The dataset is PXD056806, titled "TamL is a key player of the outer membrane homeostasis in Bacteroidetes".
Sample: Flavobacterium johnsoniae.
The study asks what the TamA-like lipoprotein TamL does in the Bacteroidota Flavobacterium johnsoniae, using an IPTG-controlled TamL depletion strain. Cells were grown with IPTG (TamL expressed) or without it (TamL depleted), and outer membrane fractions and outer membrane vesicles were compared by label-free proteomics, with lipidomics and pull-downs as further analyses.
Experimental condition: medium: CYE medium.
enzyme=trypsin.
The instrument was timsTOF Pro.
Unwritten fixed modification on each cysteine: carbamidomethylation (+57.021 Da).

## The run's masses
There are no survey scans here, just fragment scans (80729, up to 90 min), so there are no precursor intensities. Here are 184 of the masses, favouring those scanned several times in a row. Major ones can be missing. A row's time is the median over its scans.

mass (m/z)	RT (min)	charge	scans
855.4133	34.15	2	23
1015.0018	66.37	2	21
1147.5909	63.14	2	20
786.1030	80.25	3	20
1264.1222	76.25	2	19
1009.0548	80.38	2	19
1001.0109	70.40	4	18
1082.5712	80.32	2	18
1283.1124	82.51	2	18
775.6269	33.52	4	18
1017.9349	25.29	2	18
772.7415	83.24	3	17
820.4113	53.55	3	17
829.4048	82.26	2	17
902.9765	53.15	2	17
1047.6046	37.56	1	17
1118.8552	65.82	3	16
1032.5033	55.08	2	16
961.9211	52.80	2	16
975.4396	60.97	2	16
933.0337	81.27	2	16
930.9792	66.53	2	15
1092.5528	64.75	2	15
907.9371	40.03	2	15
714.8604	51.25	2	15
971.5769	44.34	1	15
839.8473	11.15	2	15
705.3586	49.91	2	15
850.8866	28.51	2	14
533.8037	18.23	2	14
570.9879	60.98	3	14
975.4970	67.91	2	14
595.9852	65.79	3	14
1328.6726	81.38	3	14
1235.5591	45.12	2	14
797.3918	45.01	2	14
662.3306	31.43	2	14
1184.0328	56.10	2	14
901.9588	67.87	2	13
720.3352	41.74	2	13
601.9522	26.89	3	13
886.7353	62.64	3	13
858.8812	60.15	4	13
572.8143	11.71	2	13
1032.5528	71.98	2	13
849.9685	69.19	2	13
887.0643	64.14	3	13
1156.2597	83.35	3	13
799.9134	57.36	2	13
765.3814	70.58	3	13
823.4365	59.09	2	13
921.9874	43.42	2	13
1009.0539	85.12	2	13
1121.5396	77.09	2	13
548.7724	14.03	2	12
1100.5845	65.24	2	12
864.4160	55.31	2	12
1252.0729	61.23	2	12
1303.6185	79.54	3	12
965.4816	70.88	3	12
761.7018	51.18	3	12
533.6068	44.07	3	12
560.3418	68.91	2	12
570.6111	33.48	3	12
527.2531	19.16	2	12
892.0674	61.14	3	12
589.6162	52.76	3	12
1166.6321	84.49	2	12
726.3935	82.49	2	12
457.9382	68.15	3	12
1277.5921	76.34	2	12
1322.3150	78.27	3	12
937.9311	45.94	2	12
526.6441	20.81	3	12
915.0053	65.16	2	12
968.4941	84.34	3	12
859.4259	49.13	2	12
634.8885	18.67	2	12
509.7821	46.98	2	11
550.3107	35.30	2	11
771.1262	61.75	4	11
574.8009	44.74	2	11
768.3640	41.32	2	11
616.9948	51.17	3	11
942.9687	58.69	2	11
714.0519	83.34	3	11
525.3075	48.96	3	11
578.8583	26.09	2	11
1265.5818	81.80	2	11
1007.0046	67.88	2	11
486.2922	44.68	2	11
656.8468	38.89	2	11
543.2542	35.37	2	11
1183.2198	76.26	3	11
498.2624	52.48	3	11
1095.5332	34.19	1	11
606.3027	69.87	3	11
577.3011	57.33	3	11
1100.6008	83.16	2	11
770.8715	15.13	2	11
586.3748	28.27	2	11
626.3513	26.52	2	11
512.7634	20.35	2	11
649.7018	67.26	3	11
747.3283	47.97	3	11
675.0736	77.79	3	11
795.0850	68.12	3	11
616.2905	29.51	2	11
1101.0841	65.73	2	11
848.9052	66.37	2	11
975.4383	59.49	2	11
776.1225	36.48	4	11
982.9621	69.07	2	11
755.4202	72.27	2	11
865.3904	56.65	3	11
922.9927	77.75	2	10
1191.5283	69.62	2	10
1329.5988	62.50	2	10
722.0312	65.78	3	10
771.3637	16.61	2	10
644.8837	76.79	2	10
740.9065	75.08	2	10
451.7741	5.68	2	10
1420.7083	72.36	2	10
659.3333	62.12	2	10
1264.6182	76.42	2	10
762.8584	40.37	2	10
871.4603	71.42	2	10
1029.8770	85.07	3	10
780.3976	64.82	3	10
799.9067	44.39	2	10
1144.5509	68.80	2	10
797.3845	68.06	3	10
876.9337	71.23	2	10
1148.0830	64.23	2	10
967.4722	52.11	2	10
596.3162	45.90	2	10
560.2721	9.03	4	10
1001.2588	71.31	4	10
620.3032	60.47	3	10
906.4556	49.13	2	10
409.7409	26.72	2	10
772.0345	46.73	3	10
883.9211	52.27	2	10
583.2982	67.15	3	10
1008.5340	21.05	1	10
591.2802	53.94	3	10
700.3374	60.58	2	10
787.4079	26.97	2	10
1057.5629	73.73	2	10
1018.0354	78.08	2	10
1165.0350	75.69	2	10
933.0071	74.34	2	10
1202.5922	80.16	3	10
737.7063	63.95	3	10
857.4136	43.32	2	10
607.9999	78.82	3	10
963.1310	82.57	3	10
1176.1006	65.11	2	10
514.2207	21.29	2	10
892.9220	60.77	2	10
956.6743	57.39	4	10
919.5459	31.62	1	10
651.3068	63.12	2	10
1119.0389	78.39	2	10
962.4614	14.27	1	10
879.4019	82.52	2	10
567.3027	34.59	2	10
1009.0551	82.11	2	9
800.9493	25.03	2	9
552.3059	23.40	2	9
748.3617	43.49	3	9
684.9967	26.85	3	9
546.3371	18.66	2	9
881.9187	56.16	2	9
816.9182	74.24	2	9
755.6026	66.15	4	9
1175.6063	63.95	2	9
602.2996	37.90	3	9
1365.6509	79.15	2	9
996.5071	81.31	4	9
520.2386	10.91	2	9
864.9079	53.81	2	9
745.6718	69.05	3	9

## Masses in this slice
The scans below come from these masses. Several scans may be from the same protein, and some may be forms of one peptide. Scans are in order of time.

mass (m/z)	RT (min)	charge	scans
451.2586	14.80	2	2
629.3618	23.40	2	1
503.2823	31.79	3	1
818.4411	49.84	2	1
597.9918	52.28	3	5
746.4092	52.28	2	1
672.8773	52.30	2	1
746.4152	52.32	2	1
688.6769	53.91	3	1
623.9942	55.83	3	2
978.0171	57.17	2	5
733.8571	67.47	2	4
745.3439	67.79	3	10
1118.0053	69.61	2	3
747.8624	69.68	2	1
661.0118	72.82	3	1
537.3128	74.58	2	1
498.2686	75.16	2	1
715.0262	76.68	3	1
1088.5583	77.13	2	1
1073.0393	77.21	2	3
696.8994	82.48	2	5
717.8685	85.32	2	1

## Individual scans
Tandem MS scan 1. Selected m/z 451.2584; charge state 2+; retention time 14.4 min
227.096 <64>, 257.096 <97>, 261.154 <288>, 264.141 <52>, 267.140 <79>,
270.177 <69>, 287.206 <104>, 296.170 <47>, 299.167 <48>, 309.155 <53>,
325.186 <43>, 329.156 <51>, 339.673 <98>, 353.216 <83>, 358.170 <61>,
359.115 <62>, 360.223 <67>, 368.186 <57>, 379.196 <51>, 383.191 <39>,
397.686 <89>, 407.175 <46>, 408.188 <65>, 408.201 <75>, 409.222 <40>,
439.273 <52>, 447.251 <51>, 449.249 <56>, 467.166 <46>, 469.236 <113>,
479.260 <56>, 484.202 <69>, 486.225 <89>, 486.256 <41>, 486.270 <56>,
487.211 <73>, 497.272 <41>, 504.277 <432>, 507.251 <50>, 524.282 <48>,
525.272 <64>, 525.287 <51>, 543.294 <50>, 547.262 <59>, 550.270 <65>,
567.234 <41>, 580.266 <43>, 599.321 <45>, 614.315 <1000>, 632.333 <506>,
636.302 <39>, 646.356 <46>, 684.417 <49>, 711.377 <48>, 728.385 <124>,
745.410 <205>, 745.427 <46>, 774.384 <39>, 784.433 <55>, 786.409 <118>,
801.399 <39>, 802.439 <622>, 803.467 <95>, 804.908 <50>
Peptide call: VGLQGSVNK
ID confidence: 0.99
Protein: OmpA/MotB domain protein (Fjoh_0697, A5FM39)
Peak annotations: y6-H2O 614.315 | y8 802.439 | y6 632.333 | y5 504.277 | y2 261.154 | y7-NH3 728.385 | b3 270.177 | y3 360.223 | b6-NH3 525.272 | int(GSVN) 358.170 | y5-H2O 486.270 | y8-H2O 784.433 | y4 447.251 | b6-H2O 524.282 | y7 745.427

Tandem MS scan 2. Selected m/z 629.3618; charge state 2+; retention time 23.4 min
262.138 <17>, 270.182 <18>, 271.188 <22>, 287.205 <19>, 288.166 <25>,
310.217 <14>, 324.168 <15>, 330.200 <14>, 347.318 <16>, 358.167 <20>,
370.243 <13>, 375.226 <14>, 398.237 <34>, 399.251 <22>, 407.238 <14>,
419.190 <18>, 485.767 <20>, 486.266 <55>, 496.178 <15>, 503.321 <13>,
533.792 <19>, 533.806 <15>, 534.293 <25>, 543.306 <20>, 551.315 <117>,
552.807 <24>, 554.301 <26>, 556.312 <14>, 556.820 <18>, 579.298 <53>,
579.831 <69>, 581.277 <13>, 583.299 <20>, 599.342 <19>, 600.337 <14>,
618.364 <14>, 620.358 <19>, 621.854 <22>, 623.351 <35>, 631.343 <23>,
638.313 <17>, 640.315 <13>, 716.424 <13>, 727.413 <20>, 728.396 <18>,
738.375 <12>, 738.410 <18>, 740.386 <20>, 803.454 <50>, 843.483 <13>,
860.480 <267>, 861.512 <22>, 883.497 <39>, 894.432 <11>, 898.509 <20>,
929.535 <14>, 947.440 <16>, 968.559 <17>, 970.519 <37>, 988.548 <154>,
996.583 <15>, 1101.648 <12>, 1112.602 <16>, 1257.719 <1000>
Relative to scan 1, this peptide measures about 356.21 Da heavier. Recurring here: that scan's b3. Shifted by that mass: scan 1's y3 to 716.424 (y6 here), y4 to 803.454 (y7 here), y5 to 860.480 (y8 here), y6 to 988.548 (y9 here), y7 to 1101.648 (y10 here).
Peptide call: VGLQGSVNKIDK
ID confidence: 0.99
Protein: OmpA/MotB domain protein (Fjoh_0697, A5FM39)
Peak annotations: p 1257.719 | y8 860.480 | y9 988.548 | y10 2+ 551.315 | y11 2+ 579.831 | y9-NH3 2+ 486.266 | y7 803.454 | b9 883.497 | y9-H2O 970.519 | b7-H2O 623.351 | b4 398.237 | y9-H2O 2+ 485.767 | p-H2O 2+ 620.358 | y5-H2O 599.342 | b3 270.182 | y2 262.138 | b10 996.583 | y3 375.226 | b11 2+ 556.312 | y5-NH3 600.337 | a4 370.243 | y4 503.321 | y6 716.424 | b8-NH3 738.375 | y10 1101.648

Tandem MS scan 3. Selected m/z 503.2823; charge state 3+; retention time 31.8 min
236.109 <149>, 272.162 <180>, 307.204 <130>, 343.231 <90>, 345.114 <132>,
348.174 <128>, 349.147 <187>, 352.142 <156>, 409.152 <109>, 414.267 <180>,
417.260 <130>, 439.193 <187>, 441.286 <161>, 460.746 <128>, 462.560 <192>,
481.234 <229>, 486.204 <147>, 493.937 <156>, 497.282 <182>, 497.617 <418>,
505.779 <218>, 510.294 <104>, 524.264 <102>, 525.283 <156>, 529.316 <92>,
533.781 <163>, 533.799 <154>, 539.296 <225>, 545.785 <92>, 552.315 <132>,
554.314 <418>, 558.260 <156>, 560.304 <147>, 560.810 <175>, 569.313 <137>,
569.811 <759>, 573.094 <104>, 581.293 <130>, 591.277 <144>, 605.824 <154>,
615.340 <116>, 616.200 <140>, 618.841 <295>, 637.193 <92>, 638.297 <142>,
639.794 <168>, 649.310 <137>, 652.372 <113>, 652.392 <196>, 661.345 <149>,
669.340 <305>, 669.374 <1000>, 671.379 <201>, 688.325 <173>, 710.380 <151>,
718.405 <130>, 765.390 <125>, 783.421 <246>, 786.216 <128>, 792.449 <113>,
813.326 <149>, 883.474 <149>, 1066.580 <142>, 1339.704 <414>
Peptide call: AVTVAGNLLDHNRK
ID confidence: 0.99
Protein: Methionine synthase (SAMN05444388_101425, A0A1M5GI80)
Peak annotations: y12 2+ 669.374 | p-NH3 3+ 497.617 | y4 554.314 | y5 669.340 | y11 2+ 618.841 | p-H2O 3+ 497.282 | b3 272.162 | y10-H2O 2+ iso1 560.810 | y9-NH3 2+ 525.283 | y9 2+ 533.799 | y13-NH3 2+ 710.380 | y10-H2O 2+ 560.304 | y9 1066.580 | y10 2+ 569.313 | y3 417.260 | y6-NH3 765.390

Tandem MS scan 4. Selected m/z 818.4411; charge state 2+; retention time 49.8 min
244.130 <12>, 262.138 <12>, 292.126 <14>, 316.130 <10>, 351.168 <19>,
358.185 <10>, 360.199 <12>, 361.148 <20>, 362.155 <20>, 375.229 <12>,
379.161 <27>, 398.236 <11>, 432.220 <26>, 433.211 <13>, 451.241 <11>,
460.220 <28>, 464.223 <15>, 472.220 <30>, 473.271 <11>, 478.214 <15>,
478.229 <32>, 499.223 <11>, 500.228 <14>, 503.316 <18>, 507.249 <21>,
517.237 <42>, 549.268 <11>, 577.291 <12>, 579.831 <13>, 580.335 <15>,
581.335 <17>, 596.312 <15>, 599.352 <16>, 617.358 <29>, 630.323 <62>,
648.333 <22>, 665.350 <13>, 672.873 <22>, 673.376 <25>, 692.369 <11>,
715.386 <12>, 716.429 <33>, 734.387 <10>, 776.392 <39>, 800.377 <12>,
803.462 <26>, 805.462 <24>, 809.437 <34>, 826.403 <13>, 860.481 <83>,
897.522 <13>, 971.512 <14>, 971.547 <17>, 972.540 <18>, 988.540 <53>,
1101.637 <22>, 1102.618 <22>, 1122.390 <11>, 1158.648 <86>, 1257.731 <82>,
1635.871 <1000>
Relative to scan 2, the neutral mass is about 378.16 Da heavier. Shared peaks include scan 2's y3, y4, y6, y7, y8, y9, y10 and y11 2+. Shifted by that mass: that scan's b3 to 648.333 (b7 here), b4 to 776.392 (b8 here).
Peptide call: SGFSVGLQGSVNKIDK
ID confidence: 0.99
Protein: OmpA/MotB domain protein (Fjoh_0697, A5FM39)
Peak annotations: p 1635.871 | y11 1158.648 | y8 860.481 | y12 1257.731 | b7-H2O 630.323 | y9 988.540 | b6-H2O 517.237 | b8 776.392 | p-H2O 2+ 809.437 | y6 716.429 | b5 478.229 | y5 617.358 | b5-H2O 460.220 | b4 379.161 | y7 803.462 | y13 2+ iso1 673.376 | y10 1101.637 | b7 648.333 | y13 2+ 672.873 | b4-H2O 361.148 | a4 351.168 | y4 503.316 | y5-H2O 599.352 | y11 2+ iso1 580.335 | b3 292.126 | y9-NH3 971.512 | y11 2+ 579.831 | y2-H2O 244.130 | y2 262.138 | y3 375.229 | int(VGLQ) 398.236

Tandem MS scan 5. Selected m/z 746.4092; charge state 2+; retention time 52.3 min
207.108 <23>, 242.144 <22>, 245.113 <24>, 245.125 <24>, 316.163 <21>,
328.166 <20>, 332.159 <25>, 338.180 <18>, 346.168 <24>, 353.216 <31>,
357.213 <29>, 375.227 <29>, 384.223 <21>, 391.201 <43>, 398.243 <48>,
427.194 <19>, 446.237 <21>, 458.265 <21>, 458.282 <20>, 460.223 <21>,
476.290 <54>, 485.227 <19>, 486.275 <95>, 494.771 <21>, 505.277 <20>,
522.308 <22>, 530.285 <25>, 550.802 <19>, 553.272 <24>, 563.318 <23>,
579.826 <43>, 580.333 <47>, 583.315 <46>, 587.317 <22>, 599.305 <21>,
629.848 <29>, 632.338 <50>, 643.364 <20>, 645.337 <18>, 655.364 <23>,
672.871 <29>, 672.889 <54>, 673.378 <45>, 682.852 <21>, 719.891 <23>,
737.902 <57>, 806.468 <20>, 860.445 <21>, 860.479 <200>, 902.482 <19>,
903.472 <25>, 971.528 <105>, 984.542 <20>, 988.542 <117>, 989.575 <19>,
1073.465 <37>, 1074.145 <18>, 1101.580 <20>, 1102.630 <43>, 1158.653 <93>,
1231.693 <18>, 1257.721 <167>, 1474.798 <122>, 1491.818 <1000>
Against scan 4, the neutral mass is about 144.06 Da lighter. The peaks in common include that scan's y3, y8, y9, y11, y11 2+, y12 and y13 2+. Moved by the same mass: that scan's b8 to 632.338 (b6 here).
Peptide call: FSVGLQGSVNKIDK
ID confidence: 0.99
Protein: OmpA/MotB domain protein (Fjoh_0697, A5FM39)
Peak annotations: p 1491.818 | y8 860.479 | y12 1257.721 | y9 988.542 | y9-NH3 971.528 | b5-H2O 486.275 | y11 1158.653 | p-NH3 2+ 737.902 | b6 632.338 | y11 2+ iso1 580.333 | y13 2+ iso1 673.378 | b4 391.201 | y11 2+ 579.826 | y3-H2O 357.213 | y3 375.227 | y13 2+ 672.871 | y2-NH3 245.113 | y9 2+ 494.771 | b3-H2O 316.163

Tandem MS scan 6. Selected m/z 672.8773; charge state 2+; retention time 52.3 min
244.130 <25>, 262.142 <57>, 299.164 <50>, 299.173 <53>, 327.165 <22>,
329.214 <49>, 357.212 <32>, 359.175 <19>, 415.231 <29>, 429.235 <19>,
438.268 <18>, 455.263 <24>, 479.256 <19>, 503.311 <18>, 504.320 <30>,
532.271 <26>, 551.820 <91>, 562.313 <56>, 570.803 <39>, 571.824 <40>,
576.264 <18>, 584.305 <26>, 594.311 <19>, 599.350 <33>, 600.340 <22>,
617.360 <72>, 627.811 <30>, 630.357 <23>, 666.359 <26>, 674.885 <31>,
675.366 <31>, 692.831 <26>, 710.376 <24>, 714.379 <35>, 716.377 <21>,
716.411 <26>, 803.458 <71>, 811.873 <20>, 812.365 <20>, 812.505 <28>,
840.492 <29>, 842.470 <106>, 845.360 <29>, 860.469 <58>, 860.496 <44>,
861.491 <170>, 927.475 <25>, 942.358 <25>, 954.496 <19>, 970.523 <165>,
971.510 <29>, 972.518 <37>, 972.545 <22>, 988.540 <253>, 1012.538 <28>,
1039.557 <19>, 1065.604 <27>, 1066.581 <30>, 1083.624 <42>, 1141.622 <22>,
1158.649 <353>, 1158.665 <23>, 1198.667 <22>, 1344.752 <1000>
Against scan 2, the neutral mass is about 87.03 Da heavier. Shared peaks include scan 2's y2, y4, y7, y8 and y9. Moved by the same mass: that scan's b3 to 357.212 (b4 here), b9 to 970.523 (b10 here), b10 to 1083.624 (b11 here).
Peptide call: SVGLQGSVNKIDK
ID confidence: 0.99
Protein: OmpA/MotB domain protein (Fjoh_0697, A5FM39)
Peak annotations: p 1344.752 | y11 1158.649 | y9 988.540 | b10 970.523 | y8-H2O 842.470 | y5 617.360 | y7 803.458 | y2 262.142 | int(GLQ) 299.173 | y8 860.496 | b11 1083.624 | y5-H2O 599.350 | b4 357.212 | b11-NH3 1066.581 | y9-NH3 971.510 | b11-H2O 1065.604 | b3 244.130 | b8-H2O 710.376 | y5-NH3 600.340 | y11-NH3 1141.622 | y4 503.311

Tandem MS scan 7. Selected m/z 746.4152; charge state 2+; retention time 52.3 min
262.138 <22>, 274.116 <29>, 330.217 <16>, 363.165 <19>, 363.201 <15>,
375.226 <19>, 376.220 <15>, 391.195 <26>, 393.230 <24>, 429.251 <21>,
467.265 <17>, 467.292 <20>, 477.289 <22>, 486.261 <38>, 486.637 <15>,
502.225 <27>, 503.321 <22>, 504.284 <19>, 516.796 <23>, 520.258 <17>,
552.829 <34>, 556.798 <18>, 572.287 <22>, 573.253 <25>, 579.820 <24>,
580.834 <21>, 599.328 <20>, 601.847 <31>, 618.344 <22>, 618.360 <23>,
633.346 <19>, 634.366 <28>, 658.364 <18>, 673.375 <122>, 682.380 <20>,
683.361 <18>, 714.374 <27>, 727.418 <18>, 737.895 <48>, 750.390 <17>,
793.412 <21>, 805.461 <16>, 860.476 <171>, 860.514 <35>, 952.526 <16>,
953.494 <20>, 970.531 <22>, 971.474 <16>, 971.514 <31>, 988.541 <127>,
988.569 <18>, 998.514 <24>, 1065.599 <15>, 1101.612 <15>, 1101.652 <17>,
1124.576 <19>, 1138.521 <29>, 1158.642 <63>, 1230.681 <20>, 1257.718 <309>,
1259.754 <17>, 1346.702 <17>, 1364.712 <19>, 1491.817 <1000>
Same precursor as scan 5 and at about the same time. Recurring here: scan 5's b4, y3, y8, y9, y11, y11 2+ and y12.
Peptide call: FSVGLQGSVNKIDK
ID confidence: 0.99
Protein: OmpA/MotB domain protein (Fjoh_0697, A5FM39)
Peak annotations: p 1491.817 | y12 1257.718 | y8 860.476 | y9 988.541 | y11 1158.642 | p-NH3 2+ 737.895 | y9-NH3 2+ 486.261 | y9-NH3 971.514 | b4 391.195 | y7-H2O 2+ 393.230 | y11 2+ 579.820 | y2 262.138 | y9-H2O 970.531 | y4 503.321 | b12 1230.681 | b5 504.284 | y3 375.226 | y10 1101.612 | a4 363.201

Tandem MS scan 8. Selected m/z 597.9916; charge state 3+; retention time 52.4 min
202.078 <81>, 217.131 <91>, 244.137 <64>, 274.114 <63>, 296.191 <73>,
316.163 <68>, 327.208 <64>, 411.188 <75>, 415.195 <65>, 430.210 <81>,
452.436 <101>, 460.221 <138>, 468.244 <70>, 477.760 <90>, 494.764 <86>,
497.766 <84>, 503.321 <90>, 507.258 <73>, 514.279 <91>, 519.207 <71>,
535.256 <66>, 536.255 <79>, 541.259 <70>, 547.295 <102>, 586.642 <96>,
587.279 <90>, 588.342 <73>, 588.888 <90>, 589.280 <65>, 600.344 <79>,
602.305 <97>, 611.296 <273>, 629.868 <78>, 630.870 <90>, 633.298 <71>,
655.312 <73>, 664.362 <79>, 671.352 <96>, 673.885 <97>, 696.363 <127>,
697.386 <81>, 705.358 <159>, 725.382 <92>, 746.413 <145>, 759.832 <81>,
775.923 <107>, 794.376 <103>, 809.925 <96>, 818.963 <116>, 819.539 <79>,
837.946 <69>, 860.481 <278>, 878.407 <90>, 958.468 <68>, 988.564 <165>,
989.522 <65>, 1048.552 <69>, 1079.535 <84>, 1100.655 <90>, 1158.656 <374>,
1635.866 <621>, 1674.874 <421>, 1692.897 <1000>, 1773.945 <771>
Against scan 4, the neutral mass is about 156.09 Da heavier. The peaks in common include scan 4's y4, y8 and y11. Shifted by that mass: scan 4's b4 to 535.256 (b6 here).
Peptide call: VGSGFSVGLQGSVNKIDK
ID confidence: 0.90
Protein: OmpA/MotB domain protein (Fjoh_0697, A5FM39)
Peak annotations: y17 1692.897 | y16 1635.866 | y17-H2O 1674.874 | y11 1158.656 | y8 860.481 | y14 2+ 746.413 | y16-NH3 2+ 809.925 | y4 503.321 | b5-H2O 430.210 | y5-NH3 600.344 | y13-NH3 2+ 664.362 | a6 507.258 | y17-H2O 2+ 837.946 | b6 535.256 | b11 989.522

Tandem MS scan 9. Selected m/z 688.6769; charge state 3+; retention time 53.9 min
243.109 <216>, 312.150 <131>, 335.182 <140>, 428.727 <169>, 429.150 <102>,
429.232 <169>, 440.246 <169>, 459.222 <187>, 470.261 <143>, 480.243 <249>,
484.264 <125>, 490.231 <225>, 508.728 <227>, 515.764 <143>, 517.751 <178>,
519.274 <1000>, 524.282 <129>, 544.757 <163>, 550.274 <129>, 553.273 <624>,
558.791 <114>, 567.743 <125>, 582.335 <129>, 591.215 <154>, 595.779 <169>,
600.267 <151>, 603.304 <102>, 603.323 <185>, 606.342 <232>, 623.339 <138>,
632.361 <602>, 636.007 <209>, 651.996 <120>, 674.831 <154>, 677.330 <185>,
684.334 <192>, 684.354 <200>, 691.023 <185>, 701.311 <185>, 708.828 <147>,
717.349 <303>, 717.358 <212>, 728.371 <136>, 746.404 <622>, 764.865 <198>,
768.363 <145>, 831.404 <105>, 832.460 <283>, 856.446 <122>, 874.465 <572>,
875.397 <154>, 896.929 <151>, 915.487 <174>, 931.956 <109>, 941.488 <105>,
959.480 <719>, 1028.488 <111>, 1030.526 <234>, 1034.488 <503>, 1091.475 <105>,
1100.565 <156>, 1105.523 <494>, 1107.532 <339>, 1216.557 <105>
Peptide call: KMTEINLEACQNIDSAVK
ID confidence: 0.99
Protein: Phosphate transport regulator (SAMN05444388_105325, A0A1M7BC86)
Peak annotations: y5 519.274 | b8 959.480 | y10 2+ 553.273 | y7 746.404 | y6 632.361 | y8 874.465 | y9 1034.488 | y10 1105.523 | b8 2+ 480.243 | b9 1030.526 | b4 490.231 | int(QN) 243.109 | b6 717.358 | b13-NH3 2+ 764.865 | b5 603.323 | y9 2+ 517.751 | y8-H2O 2+ 428.727 | y8-H2O 2+ iso1 429.232 | b10 2+ 595.779 | y10-NH3 2+ 544.757 | int(EINL) 470.261 | b9 2+ 515.764 | y8-H2O 856.446 | b8-H2O 941.488 | y11-H2O 1216.557

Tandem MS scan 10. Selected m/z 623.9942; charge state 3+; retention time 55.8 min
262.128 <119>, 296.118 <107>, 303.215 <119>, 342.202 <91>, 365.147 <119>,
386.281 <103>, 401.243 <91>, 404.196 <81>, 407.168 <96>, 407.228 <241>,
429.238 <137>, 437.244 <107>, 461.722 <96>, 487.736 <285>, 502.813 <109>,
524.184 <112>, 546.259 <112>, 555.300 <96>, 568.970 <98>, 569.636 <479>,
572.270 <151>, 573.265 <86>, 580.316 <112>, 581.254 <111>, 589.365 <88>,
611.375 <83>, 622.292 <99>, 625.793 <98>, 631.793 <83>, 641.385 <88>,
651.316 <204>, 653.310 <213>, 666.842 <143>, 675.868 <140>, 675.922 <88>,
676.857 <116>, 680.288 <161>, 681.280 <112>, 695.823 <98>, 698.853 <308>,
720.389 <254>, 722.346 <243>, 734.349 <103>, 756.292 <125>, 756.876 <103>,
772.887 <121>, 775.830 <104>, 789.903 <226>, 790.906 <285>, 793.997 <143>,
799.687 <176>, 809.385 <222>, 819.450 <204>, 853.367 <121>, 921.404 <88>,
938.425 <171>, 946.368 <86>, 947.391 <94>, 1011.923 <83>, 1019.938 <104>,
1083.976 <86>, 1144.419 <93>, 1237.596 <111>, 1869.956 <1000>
Peptide call: YKEVLSVLESATDKCK
ID confidence: 0.99
Protein: Phosphate transport regulator (SAMN05444388_105325, A0A1M7BC86)
Peak annotations: p 1869.956 | y15 3+ 569.636 | b6 720.389 | y6 722.346 | y14 2+ 789.903 | y7 809.385 | y5 651.316 | b7 819.450 | y8 938.425 | y12-H2O 2+ 666.842 | y11 1237.596 | y8-NH3 921.404

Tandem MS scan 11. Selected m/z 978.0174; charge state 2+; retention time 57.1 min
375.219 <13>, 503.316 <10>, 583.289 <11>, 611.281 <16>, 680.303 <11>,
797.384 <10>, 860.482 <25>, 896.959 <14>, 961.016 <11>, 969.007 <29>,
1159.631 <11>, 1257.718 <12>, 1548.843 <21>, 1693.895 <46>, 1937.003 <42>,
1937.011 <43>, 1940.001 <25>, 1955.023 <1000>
Compared with scan 4, this peptide measures about 319.15 Da heavier. Shared peaks include scan 4's y3, y4, y8 and y12. Moved by the same mass: scan 4's b3 to 611.281 (b6 here), b5 to 797.384 (b8 here).
Peptide call: YVGSGFSVGLQGSVNKIDK
ID confidence: 0.90
Protein: OmpA/MotB domain protein (Fjoh_0697, A5FM39)
Peak annotations: p 1955.023 | b17 1693.895 | p-H2O 2+ 969.007 | y8 860.482 | y15 1548.843 | b6 611.281 | y3 375.219 | y12 1257.718 | b7-H2O 680.303 | a6 583.289 | y4 503.316 | b8 797.384

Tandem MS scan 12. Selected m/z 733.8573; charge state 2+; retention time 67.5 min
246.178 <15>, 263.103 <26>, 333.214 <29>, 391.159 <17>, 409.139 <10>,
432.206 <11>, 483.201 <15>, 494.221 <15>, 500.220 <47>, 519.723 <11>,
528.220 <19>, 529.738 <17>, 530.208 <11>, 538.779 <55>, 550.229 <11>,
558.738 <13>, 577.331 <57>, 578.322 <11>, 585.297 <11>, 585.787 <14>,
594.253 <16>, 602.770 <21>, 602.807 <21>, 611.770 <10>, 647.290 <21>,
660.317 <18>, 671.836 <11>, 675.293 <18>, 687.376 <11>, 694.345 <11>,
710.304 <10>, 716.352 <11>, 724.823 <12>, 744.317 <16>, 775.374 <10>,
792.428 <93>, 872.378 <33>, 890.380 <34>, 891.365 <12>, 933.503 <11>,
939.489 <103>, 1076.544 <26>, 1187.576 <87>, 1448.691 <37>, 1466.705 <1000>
Peptide call: FDQHFSQPFSVK
ID confidence: 0.99
Protein: OmpA/MotB domain protein (Fjoh_0697, A5FM39)
Peak annotations: p 1466.705 | y8 939.489 | y7 792.428 | y10-NH3 1187.576 | y5 577.331 | y9 2+ 538.779 | b7 890.380 | b7-H2O 872.378 | y3 333.214 | y9 1076.544 | b2 263.103 | y10 2+ 602.807 | a5 647.290 | b4 528.220 | y11 2+ 660.317 | b5 675.293 | b3 391.159 | b6-H2O 744.317 | y2 246.178 | b8 2+ 494.221 | b9-H2O 2+ 558.738 | y6-H2O 687.376

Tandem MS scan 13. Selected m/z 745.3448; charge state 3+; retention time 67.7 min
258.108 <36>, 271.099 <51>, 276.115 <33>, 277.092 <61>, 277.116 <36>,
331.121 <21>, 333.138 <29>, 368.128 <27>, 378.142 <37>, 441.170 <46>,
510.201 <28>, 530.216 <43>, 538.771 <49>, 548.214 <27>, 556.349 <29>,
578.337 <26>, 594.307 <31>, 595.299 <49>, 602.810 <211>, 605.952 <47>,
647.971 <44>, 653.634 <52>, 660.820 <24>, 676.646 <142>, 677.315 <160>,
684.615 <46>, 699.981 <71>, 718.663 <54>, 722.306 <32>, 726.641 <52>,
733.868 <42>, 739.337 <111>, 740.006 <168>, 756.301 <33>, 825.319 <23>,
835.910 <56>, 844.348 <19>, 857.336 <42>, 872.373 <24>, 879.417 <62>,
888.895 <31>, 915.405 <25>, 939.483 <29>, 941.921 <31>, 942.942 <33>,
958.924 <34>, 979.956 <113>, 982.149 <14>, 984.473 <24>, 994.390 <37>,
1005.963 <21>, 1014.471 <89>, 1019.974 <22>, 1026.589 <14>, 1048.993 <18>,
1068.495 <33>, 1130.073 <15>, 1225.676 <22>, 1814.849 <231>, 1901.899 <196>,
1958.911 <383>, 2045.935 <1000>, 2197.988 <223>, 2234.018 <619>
Relative to scan 12, the neutral mass is about 767.31 Da heavier. Shared peaks include scan 12's y8, y9 2+ and y10 2+.
Peptide call: TSSGSGSGFFDQHFSQPFSVK
ID confidence: 0.99
Protein: OmpA/MotB domain protein (Fjoh_0697, A5FM39)
Peak annotations: y19 2045.935 | p 2234.018 | y18 1958.911 | y16 1814.849 | y10 2+ 602.810 | y17 1901.899 | y18 2+ 979.956 | p-H2O 3+ 739.337 | y19-H2O 2+ 1014.471 | y15 2+ 879.417 | y14 2+ 835.910 | y18 3+ 653.634 | y9 2+ 538.771 | y12 2+ 733.868 | b3-H2O 258.108 | b3 276.115 | y17-NH3 2+ 942.942 | b15-H2O 2+ 756.301 | y10-NH3 2+ 594.307 | b4 333.138 | y8 939.483

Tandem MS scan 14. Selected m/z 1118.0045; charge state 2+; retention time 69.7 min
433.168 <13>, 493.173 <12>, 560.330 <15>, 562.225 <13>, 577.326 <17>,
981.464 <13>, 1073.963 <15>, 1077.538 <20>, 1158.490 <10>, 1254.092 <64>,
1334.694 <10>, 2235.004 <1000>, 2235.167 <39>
Peptide call: TSSGSGSGFFDQHFSQ[Deamidated]PFSVK
ID confidence: 0.50
Protein: OmpA/MotB domain protein (Fjoh_0697, A5FM39), if the peptide is right
Peak annotations: p 2235.004 | y9 1077.538 | y5 577.326 | b12 1158.490

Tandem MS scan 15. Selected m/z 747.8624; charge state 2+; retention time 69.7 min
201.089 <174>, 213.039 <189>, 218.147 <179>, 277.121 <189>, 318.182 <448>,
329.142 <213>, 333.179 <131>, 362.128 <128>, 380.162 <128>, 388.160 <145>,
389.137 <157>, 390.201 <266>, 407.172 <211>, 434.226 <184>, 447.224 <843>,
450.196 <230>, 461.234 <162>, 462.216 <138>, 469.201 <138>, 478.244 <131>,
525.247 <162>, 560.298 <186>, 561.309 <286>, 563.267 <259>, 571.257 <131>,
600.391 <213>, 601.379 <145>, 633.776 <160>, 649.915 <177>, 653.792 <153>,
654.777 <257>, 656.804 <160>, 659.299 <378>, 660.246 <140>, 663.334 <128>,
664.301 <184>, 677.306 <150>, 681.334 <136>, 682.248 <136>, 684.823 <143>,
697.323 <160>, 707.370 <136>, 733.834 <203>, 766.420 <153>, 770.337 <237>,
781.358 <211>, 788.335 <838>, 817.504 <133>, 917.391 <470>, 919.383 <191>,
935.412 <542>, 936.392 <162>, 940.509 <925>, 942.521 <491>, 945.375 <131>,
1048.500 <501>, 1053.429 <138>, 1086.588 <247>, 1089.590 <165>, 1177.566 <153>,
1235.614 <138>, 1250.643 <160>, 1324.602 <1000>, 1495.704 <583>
Peptide call: unknown

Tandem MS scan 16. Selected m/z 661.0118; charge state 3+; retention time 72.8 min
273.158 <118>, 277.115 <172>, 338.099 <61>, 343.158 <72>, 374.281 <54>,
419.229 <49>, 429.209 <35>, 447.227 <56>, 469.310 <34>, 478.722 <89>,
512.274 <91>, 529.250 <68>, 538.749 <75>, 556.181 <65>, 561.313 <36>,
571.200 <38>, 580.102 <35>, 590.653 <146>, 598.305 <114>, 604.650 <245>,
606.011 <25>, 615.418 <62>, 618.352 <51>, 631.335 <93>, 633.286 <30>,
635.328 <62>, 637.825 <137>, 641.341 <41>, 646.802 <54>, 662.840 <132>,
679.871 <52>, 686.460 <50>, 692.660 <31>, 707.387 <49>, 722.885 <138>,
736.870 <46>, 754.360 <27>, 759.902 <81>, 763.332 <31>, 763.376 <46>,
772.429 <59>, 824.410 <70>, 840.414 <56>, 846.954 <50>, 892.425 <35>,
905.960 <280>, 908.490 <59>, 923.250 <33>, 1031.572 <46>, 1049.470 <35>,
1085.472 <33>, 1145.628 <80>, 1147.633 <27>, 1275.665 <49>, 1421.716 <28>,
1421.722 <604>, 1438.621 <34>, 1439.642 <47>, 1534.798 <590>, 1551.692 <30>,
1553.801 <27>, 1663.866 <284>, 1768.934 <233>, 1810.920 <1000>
Peptide call: AVFEIFENETDAKNIIK
ID confidence: 0.99
Protein: Phosphate transport regulator (SAMN05444388_105325, A0A1M7BC86)
Peak annotations: y15 1810.920 | y12 1421.722 | y13 1534.798 | y14 1663.866 | y15 2+ 905.960 | y11 2+ 637.825 | y10 1145.628 | y5 615.418 | b4 447.227 | y6 686.460 | a4 419.229 | b6 707.387 | y9 1031.572 | b4-H2O 429.209 | y4-H2O 469.310

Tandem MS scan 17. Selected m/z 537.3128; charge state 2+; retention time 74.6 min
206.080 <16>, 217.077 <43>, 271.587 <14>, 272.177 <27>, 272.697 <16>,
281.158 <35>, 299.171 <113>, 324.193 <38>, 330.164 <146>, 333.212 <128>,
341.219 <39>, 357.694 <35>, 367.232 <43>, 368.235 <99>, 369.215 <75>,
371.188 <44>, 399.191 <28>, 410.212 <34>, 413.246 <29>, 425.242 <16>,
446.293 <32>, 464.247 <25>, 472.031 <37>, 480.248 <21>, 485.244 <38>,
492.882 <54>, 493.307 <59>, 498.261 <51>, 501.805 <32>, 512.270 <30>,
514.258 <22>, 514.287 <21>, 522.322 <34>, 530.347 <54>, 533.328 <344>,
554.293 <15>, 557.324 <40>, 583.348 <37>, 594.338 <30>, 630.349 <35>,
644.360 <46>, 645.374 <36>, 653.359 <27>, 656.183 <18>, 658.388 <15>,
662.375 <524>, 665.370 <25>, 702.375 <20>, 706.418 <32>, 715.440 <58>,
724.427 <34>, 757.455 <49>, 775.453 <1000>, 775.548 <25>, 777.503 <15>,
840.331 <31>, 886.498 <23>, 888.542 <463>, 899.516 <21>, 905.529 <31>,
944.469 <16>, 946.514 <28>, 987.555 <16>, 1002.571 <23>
Peptide call: ANILESISVK
ID confidence: 0.99
Protein: Phosphate transport regulator (SAMN05444388_105325, A0A1M7BC86)
Peak annotations: y7 775.453 | y6 662.375 | y8 888.542 | y5 533.328 | int(LES) 330.164 | y3 333.212 | b3 299.171 | y7-H2O 757.455 | y6-H2O 644.360 | int(NIL) 341.219 | b3-H2O 281.158 | y4 446.293 | y9 1002.571

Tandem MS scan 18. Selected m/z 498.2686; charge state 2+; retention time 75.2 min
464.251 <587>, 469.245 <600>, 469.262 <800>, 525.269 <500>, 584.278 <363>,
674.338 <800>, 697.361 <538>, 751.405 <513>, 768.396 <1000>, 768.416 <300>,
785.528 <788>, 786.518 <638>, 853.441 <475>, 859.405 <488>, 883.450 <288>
Peptide call: LNALDFFR
ID confidence: 0.99
Protein: Methionine synthase (SAMN05444388_101425, A0A1M5GI80)
Peak annotations: y6 768.396 | b6 674.338 | y3 469.245 | y5 697.361 | y4 584.278

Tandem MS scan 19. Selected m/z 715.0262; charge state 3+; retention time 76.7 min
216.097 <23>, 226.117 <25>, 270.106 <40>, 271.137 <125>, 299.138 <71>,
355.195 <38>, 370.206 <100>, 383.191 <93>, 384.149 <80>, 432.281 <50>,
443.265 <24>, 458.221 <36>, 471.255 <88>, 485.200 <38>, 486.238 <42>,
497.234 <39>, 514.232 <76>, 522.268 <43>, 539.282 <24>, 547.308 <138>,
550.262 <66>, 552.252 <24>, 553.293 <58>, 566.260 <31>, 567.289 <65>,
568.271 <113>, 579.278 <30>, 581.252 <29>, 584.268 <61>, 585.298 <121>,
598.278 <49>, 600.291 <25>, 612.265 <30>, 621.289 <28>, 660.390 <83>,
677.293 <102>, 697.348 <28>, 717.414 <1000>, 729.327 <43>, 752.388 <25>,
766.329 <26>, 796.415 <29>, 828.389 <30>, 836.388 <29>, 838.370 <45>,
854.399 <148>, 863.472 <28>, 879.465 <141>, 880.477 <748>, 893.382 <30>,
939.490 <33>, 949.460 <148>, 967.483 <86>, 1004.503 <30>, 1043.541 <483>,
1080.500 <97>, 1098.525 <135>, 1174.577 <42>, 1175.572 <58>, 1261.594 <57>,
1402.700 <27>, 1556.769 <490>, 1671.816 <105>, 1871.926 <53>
Peptide call: GNVVSNP[Oxidation]GDLMYYGIDATIK
ID confidence: 0.75
Not ruled out: GNVVSNPGDLM[Oxidation]YYGIDATIK (prob. 0.10)
The doubt is over which residue is modified.
Protein: a variant or close relative of OmpA/MotB domain protein (Fjoh_0697, A5FM39)
Peak annotations (first sequence): y7 717.414 | y8 880.477 | y9 1043.541 | y5 547.308 | b3 271.137 | b4 370.206 | y6 660.390 | y10 iso1 1175.572 | y4 432.281 | b9-H2O 838.370 | y9 2+ 522.268 | y10 1174.577 | y10-NH3 2+ 579.278 | y12 1402.700

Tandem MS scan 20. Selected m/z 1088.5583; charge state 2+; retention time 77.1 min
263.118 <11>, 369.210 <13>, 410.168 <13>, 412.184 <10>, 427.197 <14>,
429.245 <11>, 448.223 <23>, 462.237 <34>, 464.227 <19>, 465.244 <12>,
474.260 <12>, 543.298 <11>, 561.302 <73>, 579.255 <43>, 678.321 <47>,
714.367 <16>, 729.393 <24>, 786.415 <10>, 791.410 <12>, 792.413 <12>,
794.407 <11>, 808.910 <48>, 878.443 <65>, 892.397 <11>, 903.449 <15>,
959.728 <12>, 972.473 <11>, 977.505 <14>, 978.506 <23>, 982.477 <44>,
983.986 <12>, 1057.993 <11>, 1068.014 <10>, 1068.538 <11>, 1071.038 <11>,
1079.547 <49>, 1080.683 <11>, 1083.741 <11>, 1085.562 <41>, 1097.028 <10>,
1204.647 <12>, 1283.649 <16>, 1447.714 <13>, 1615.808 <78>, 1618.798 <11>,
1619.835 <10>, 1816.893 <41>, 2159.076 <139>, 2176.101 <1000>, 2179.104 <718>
Peptide call: LVFNSPAGDAINVSLVDMGTR
ID confidence: 0.99
Protein: L-arabinose isomerase (araA, A5FKW3)
Peak annotations: p 2176.101 | y16 1615.808 | b5 561.302 | y8 878.443 | p-H2O 2+ 1079.547 | y6 678.321 | y19 2+ 982.477 | y5 579.255 | b11 1085.562 | y18 1816.893 | b7 729.393 | y4 464.227 | y9 977.505 | y14 1447.714 | y11 1204.647 | y7 791.410 | b11-NH3 1068.538 | b5-H2O 543.298 | b10 972.473 | b8 786.415 | int(PAGDA) 412.184

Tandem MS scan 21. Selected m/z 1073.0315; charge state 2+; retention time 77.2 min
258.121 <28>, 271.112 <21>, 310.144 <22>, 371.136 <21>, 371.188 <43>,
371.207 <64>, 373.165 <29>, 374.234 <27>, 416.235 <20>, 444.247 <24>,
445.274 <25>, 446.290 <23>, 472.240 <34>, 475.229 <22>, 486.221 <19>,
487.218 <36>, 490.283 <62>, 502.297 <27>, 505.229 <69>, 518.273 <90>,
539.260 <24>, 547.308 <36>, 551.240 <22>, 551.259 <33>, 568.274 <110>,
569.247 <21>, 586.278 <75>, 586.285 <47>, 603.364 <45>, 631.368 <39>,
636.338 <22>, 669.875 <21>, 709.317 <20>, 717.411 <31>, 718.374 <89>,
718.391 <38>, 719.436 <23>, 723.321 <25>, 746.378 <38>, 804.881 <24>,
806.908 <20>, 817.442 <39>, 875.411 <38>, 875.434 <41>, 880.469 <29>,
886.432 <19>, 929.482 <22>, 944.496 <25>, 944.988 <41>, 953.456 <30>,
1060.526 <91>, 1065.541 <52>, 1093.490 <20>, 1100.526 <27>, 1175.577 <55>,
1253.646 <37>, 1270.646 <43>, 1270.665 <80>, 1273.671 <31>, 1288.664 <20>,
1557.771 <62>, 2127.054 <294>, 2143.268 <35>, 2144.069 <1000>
Peptide call: GNVVSNPGDLM[Oxidation]YYGIDATIK at M+2
ID confidence: 0.35
Not ruled out: GN[Deamidated]VVSNPGDLM[Oxidation]YYGIDATIK at M+1 (prob. 0.15)
Either deamidation, or the instrument picked a heavier isotope.
Protein: a variant or close relative of OmpA/MotB domain protein (Fjoh_0697, A5FM39), if the peptide is right
Peak annotations (first sequence): y5 547.308 | y7 717.411 | b10 953.456 | y8 880.469

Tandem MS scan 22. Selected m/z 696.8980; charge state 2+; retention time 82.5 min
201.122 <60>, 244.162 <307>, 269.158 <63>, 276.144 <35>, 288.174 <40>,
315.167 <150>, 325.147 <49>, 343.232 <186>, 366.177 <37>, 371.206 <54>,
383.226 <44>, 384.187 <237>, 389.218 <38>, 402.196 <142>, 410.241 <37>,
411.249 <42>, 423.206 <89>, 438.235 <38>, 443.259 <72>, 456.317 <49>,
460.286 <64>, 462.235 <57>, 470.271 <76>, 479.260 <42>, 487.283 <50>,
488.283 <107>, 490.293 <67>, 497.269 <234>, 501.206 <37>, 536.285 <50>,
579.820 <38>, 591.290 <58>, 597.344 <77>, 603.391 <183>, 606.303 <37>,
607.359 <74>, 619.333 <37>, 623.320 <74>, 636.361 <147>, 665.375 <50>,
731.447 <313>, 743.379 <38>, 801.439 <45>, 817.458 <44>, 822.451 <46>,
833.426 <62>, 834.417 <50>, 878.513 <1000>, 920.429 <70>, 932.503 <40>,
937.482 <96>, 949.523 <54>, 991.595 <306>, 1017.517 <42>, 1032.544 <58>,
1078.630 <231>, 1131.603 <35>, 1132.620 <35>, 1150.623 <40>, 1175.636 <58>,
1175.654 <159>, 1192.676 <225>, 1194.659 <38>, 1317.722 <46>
Peptide call: SINSIFQFLVPK
ID confidence: 0.99
Protein: Phosphate transport regulator (SAMN05444388_105325, A0A1M7BC86)
Peak annotations: y7 878.513 | y6 731.447 | y2 244.162 | y8 991.595 | b4-H2O 384.187 | b5-H2O 497.269 | y9 1078.630 | y10 1192.676 | y3 343.232 | y5 603.391 | y10-NH3 1175.654 | b3 315.167 | b4 402.196 | int(QFLV) 488.283 | b8 937.482 | int(FQF) 423.206 | b2 201.122 | b9-H2O 1032.544 | int(NSIF) 462.235 | int(IFQF) 536.285 | y4 456.317 | int(IFQ) 389.218 | b10-NH3 1132.620 | b10-H2O 1131.603

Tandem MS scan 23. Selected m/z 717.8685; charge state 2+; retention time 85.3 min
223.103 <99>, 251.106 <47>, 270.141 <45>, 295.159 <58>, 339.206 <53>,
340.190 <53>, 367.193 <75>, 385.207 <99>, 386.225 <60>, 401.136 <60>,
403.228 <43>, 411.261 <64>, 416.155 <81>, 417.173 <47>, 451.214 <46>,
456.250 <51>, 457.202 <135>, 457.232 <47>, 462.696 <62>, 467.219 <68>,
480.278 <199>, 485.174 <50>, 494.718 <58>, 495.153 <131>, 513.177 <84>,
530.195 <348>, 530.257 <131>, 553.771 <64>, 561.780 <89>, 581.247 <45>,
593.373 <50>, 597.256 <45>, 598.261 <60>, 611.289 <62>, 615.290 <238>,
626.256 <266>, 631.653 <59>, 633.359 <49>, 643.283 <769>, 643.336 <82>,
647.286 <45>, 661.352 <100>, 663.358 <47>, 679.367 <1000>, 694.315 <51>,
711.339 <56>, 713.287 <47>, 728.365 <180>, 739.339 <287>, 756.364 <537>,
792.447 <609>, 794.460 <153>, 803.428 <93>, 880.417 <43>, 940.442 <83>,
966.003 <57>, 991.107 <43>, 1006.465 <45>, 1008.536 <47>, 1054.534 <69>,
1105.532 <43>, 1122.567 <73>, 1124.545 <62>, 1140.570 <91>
Peptide call: DNWNILPSLSYI
ID confidence: 0.99
Protein: OmpA/MotB domain protein (Fjoh_0697, A5FM39)
Peak annotations: y6 679.367 | b5 643.283 | y7 792.447 | b6 756.364 | b4 530.195 | b6-NH3 739.339 | b5-NH3 626.256 | a5 615.290 | y6-H2O 661.352 | int(PSLS) 385.207 | b10 1140.570 | b4-NH3 513.177 | b8 940.442 | b3 416.155 | b10-H2O 1122.567 | int(ILPS) 411.261 | y2 295.159 | int(SLSY) 451.214

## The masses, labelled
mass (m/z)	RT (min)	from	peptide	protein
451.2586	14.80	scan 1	VGLQGSVNK	OmpA/MotB domain protein (A5FM39)
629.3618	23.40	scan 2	VGLQGSVNKIDK	OmpA/MotB domain protein (A5FM39)
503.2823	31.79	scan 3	AVTVAGNLLDHNRK	Methionine synthase (A0A1M5GI80)
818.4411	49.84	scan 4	SGFSVGLQGSVNKIDK	OmpA/MotB domain protein (A5FM39)
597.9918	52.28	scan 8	VGSGFSVGLQGSVNKIDK	OmpA/MotB domain protein (A5FM39)
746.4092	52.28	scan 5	FSVGLQGSVNKIDK	OmpA/MotB domain protein (A5FM39)
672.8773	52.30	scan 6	SVGLQGSVNKIDK	OmpA/MotB domain protein (A5FM39)
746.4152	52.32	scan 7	FSVGLQGSVNKIDK	OmpA/MotB domain protein (A5FM39)
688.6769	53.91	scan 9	KMTEINLEACQNIDSAVK	Phosphate transport regulator (A0A1M7BC86)
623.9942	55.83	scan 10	YKEVLSVLESATDKCK	Phosphate transport regulator (A0A1M7BC86)
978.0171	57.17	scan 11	YVGSGFSVGLQGSVNKIDK	OmpA/MotB domain protein (A5FM39)
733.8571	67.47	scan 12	FDQHFSQPFSVK	OmpA/MotB domain protein (A5FM39)
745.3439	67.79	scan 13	TSSGSGSGFFDQHFSQPFSVK	OmpA/MotB domain protein (A5FM39)
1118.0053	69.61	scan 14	TSSGSGSGFFDQHFSQ[Deamidated]PFSVK (uncertain)	OmpA/MotB domain protein (A5FM39), if the peptide is right
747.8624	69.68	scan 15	unlabelled	-
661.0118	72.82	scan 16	AVFEIFENETDAKNIIK	Phosphate transport regulator (A0A1M7BC86)
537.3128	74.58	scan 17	ANILESISVK	Phosphate transport regulator (A0A1M7BC86)
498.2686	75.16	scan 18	LNALDFFR	Methionine synthase (A0A1M5GI80)
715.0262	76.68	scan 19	GNVVSNP[Oxidation]GDLMYYGIDATIK (site uncertain)	a variant or close relative of OmpA/MotB domain protein (A5FM39)
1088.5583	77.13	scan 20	LVFNSPAGDAINVSLVDMGTR	araA
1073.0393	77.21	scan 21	GNVVSNPGDLM[Oxidation]YYGIDATIK at M+2 (only a guess)	a variant or close relative of OmpA/MotB domain protein (A5FM39), if the peptide is right
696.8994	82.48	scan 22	SINSIFQFLVPK	Phosphate transport regulator (A0A1M7BC86)
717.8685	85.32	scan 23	DNWNILPSLSYI	OmpA/MotB domain protein (A5FM39)

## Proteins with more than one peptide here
- Scans 1, 2, 4, 5, 6, 7, 8, 11, 12, 13, 19 and 23: 11 peptides of OmpA/MotB domain protein (Fjoh_0697, A5FM39) or of its close relatives. Scans 14 and 21 may belong here too.
- Scans 3 and 18: 2 peptides of Methionine synthase (SAMN05444388_101425, A0A1M5GI80). These scans cover residues 205-212 and 531-544 of its 891 residues.
- Scans 9, 10, 16, 17 and 22: 5 peptides of Phosphate transport regulator (SAMN05444388_105325, A0A1M7BC86). These scans cover residues 2-13, 119-136, 168-200 and 203-212 of its 214 residues.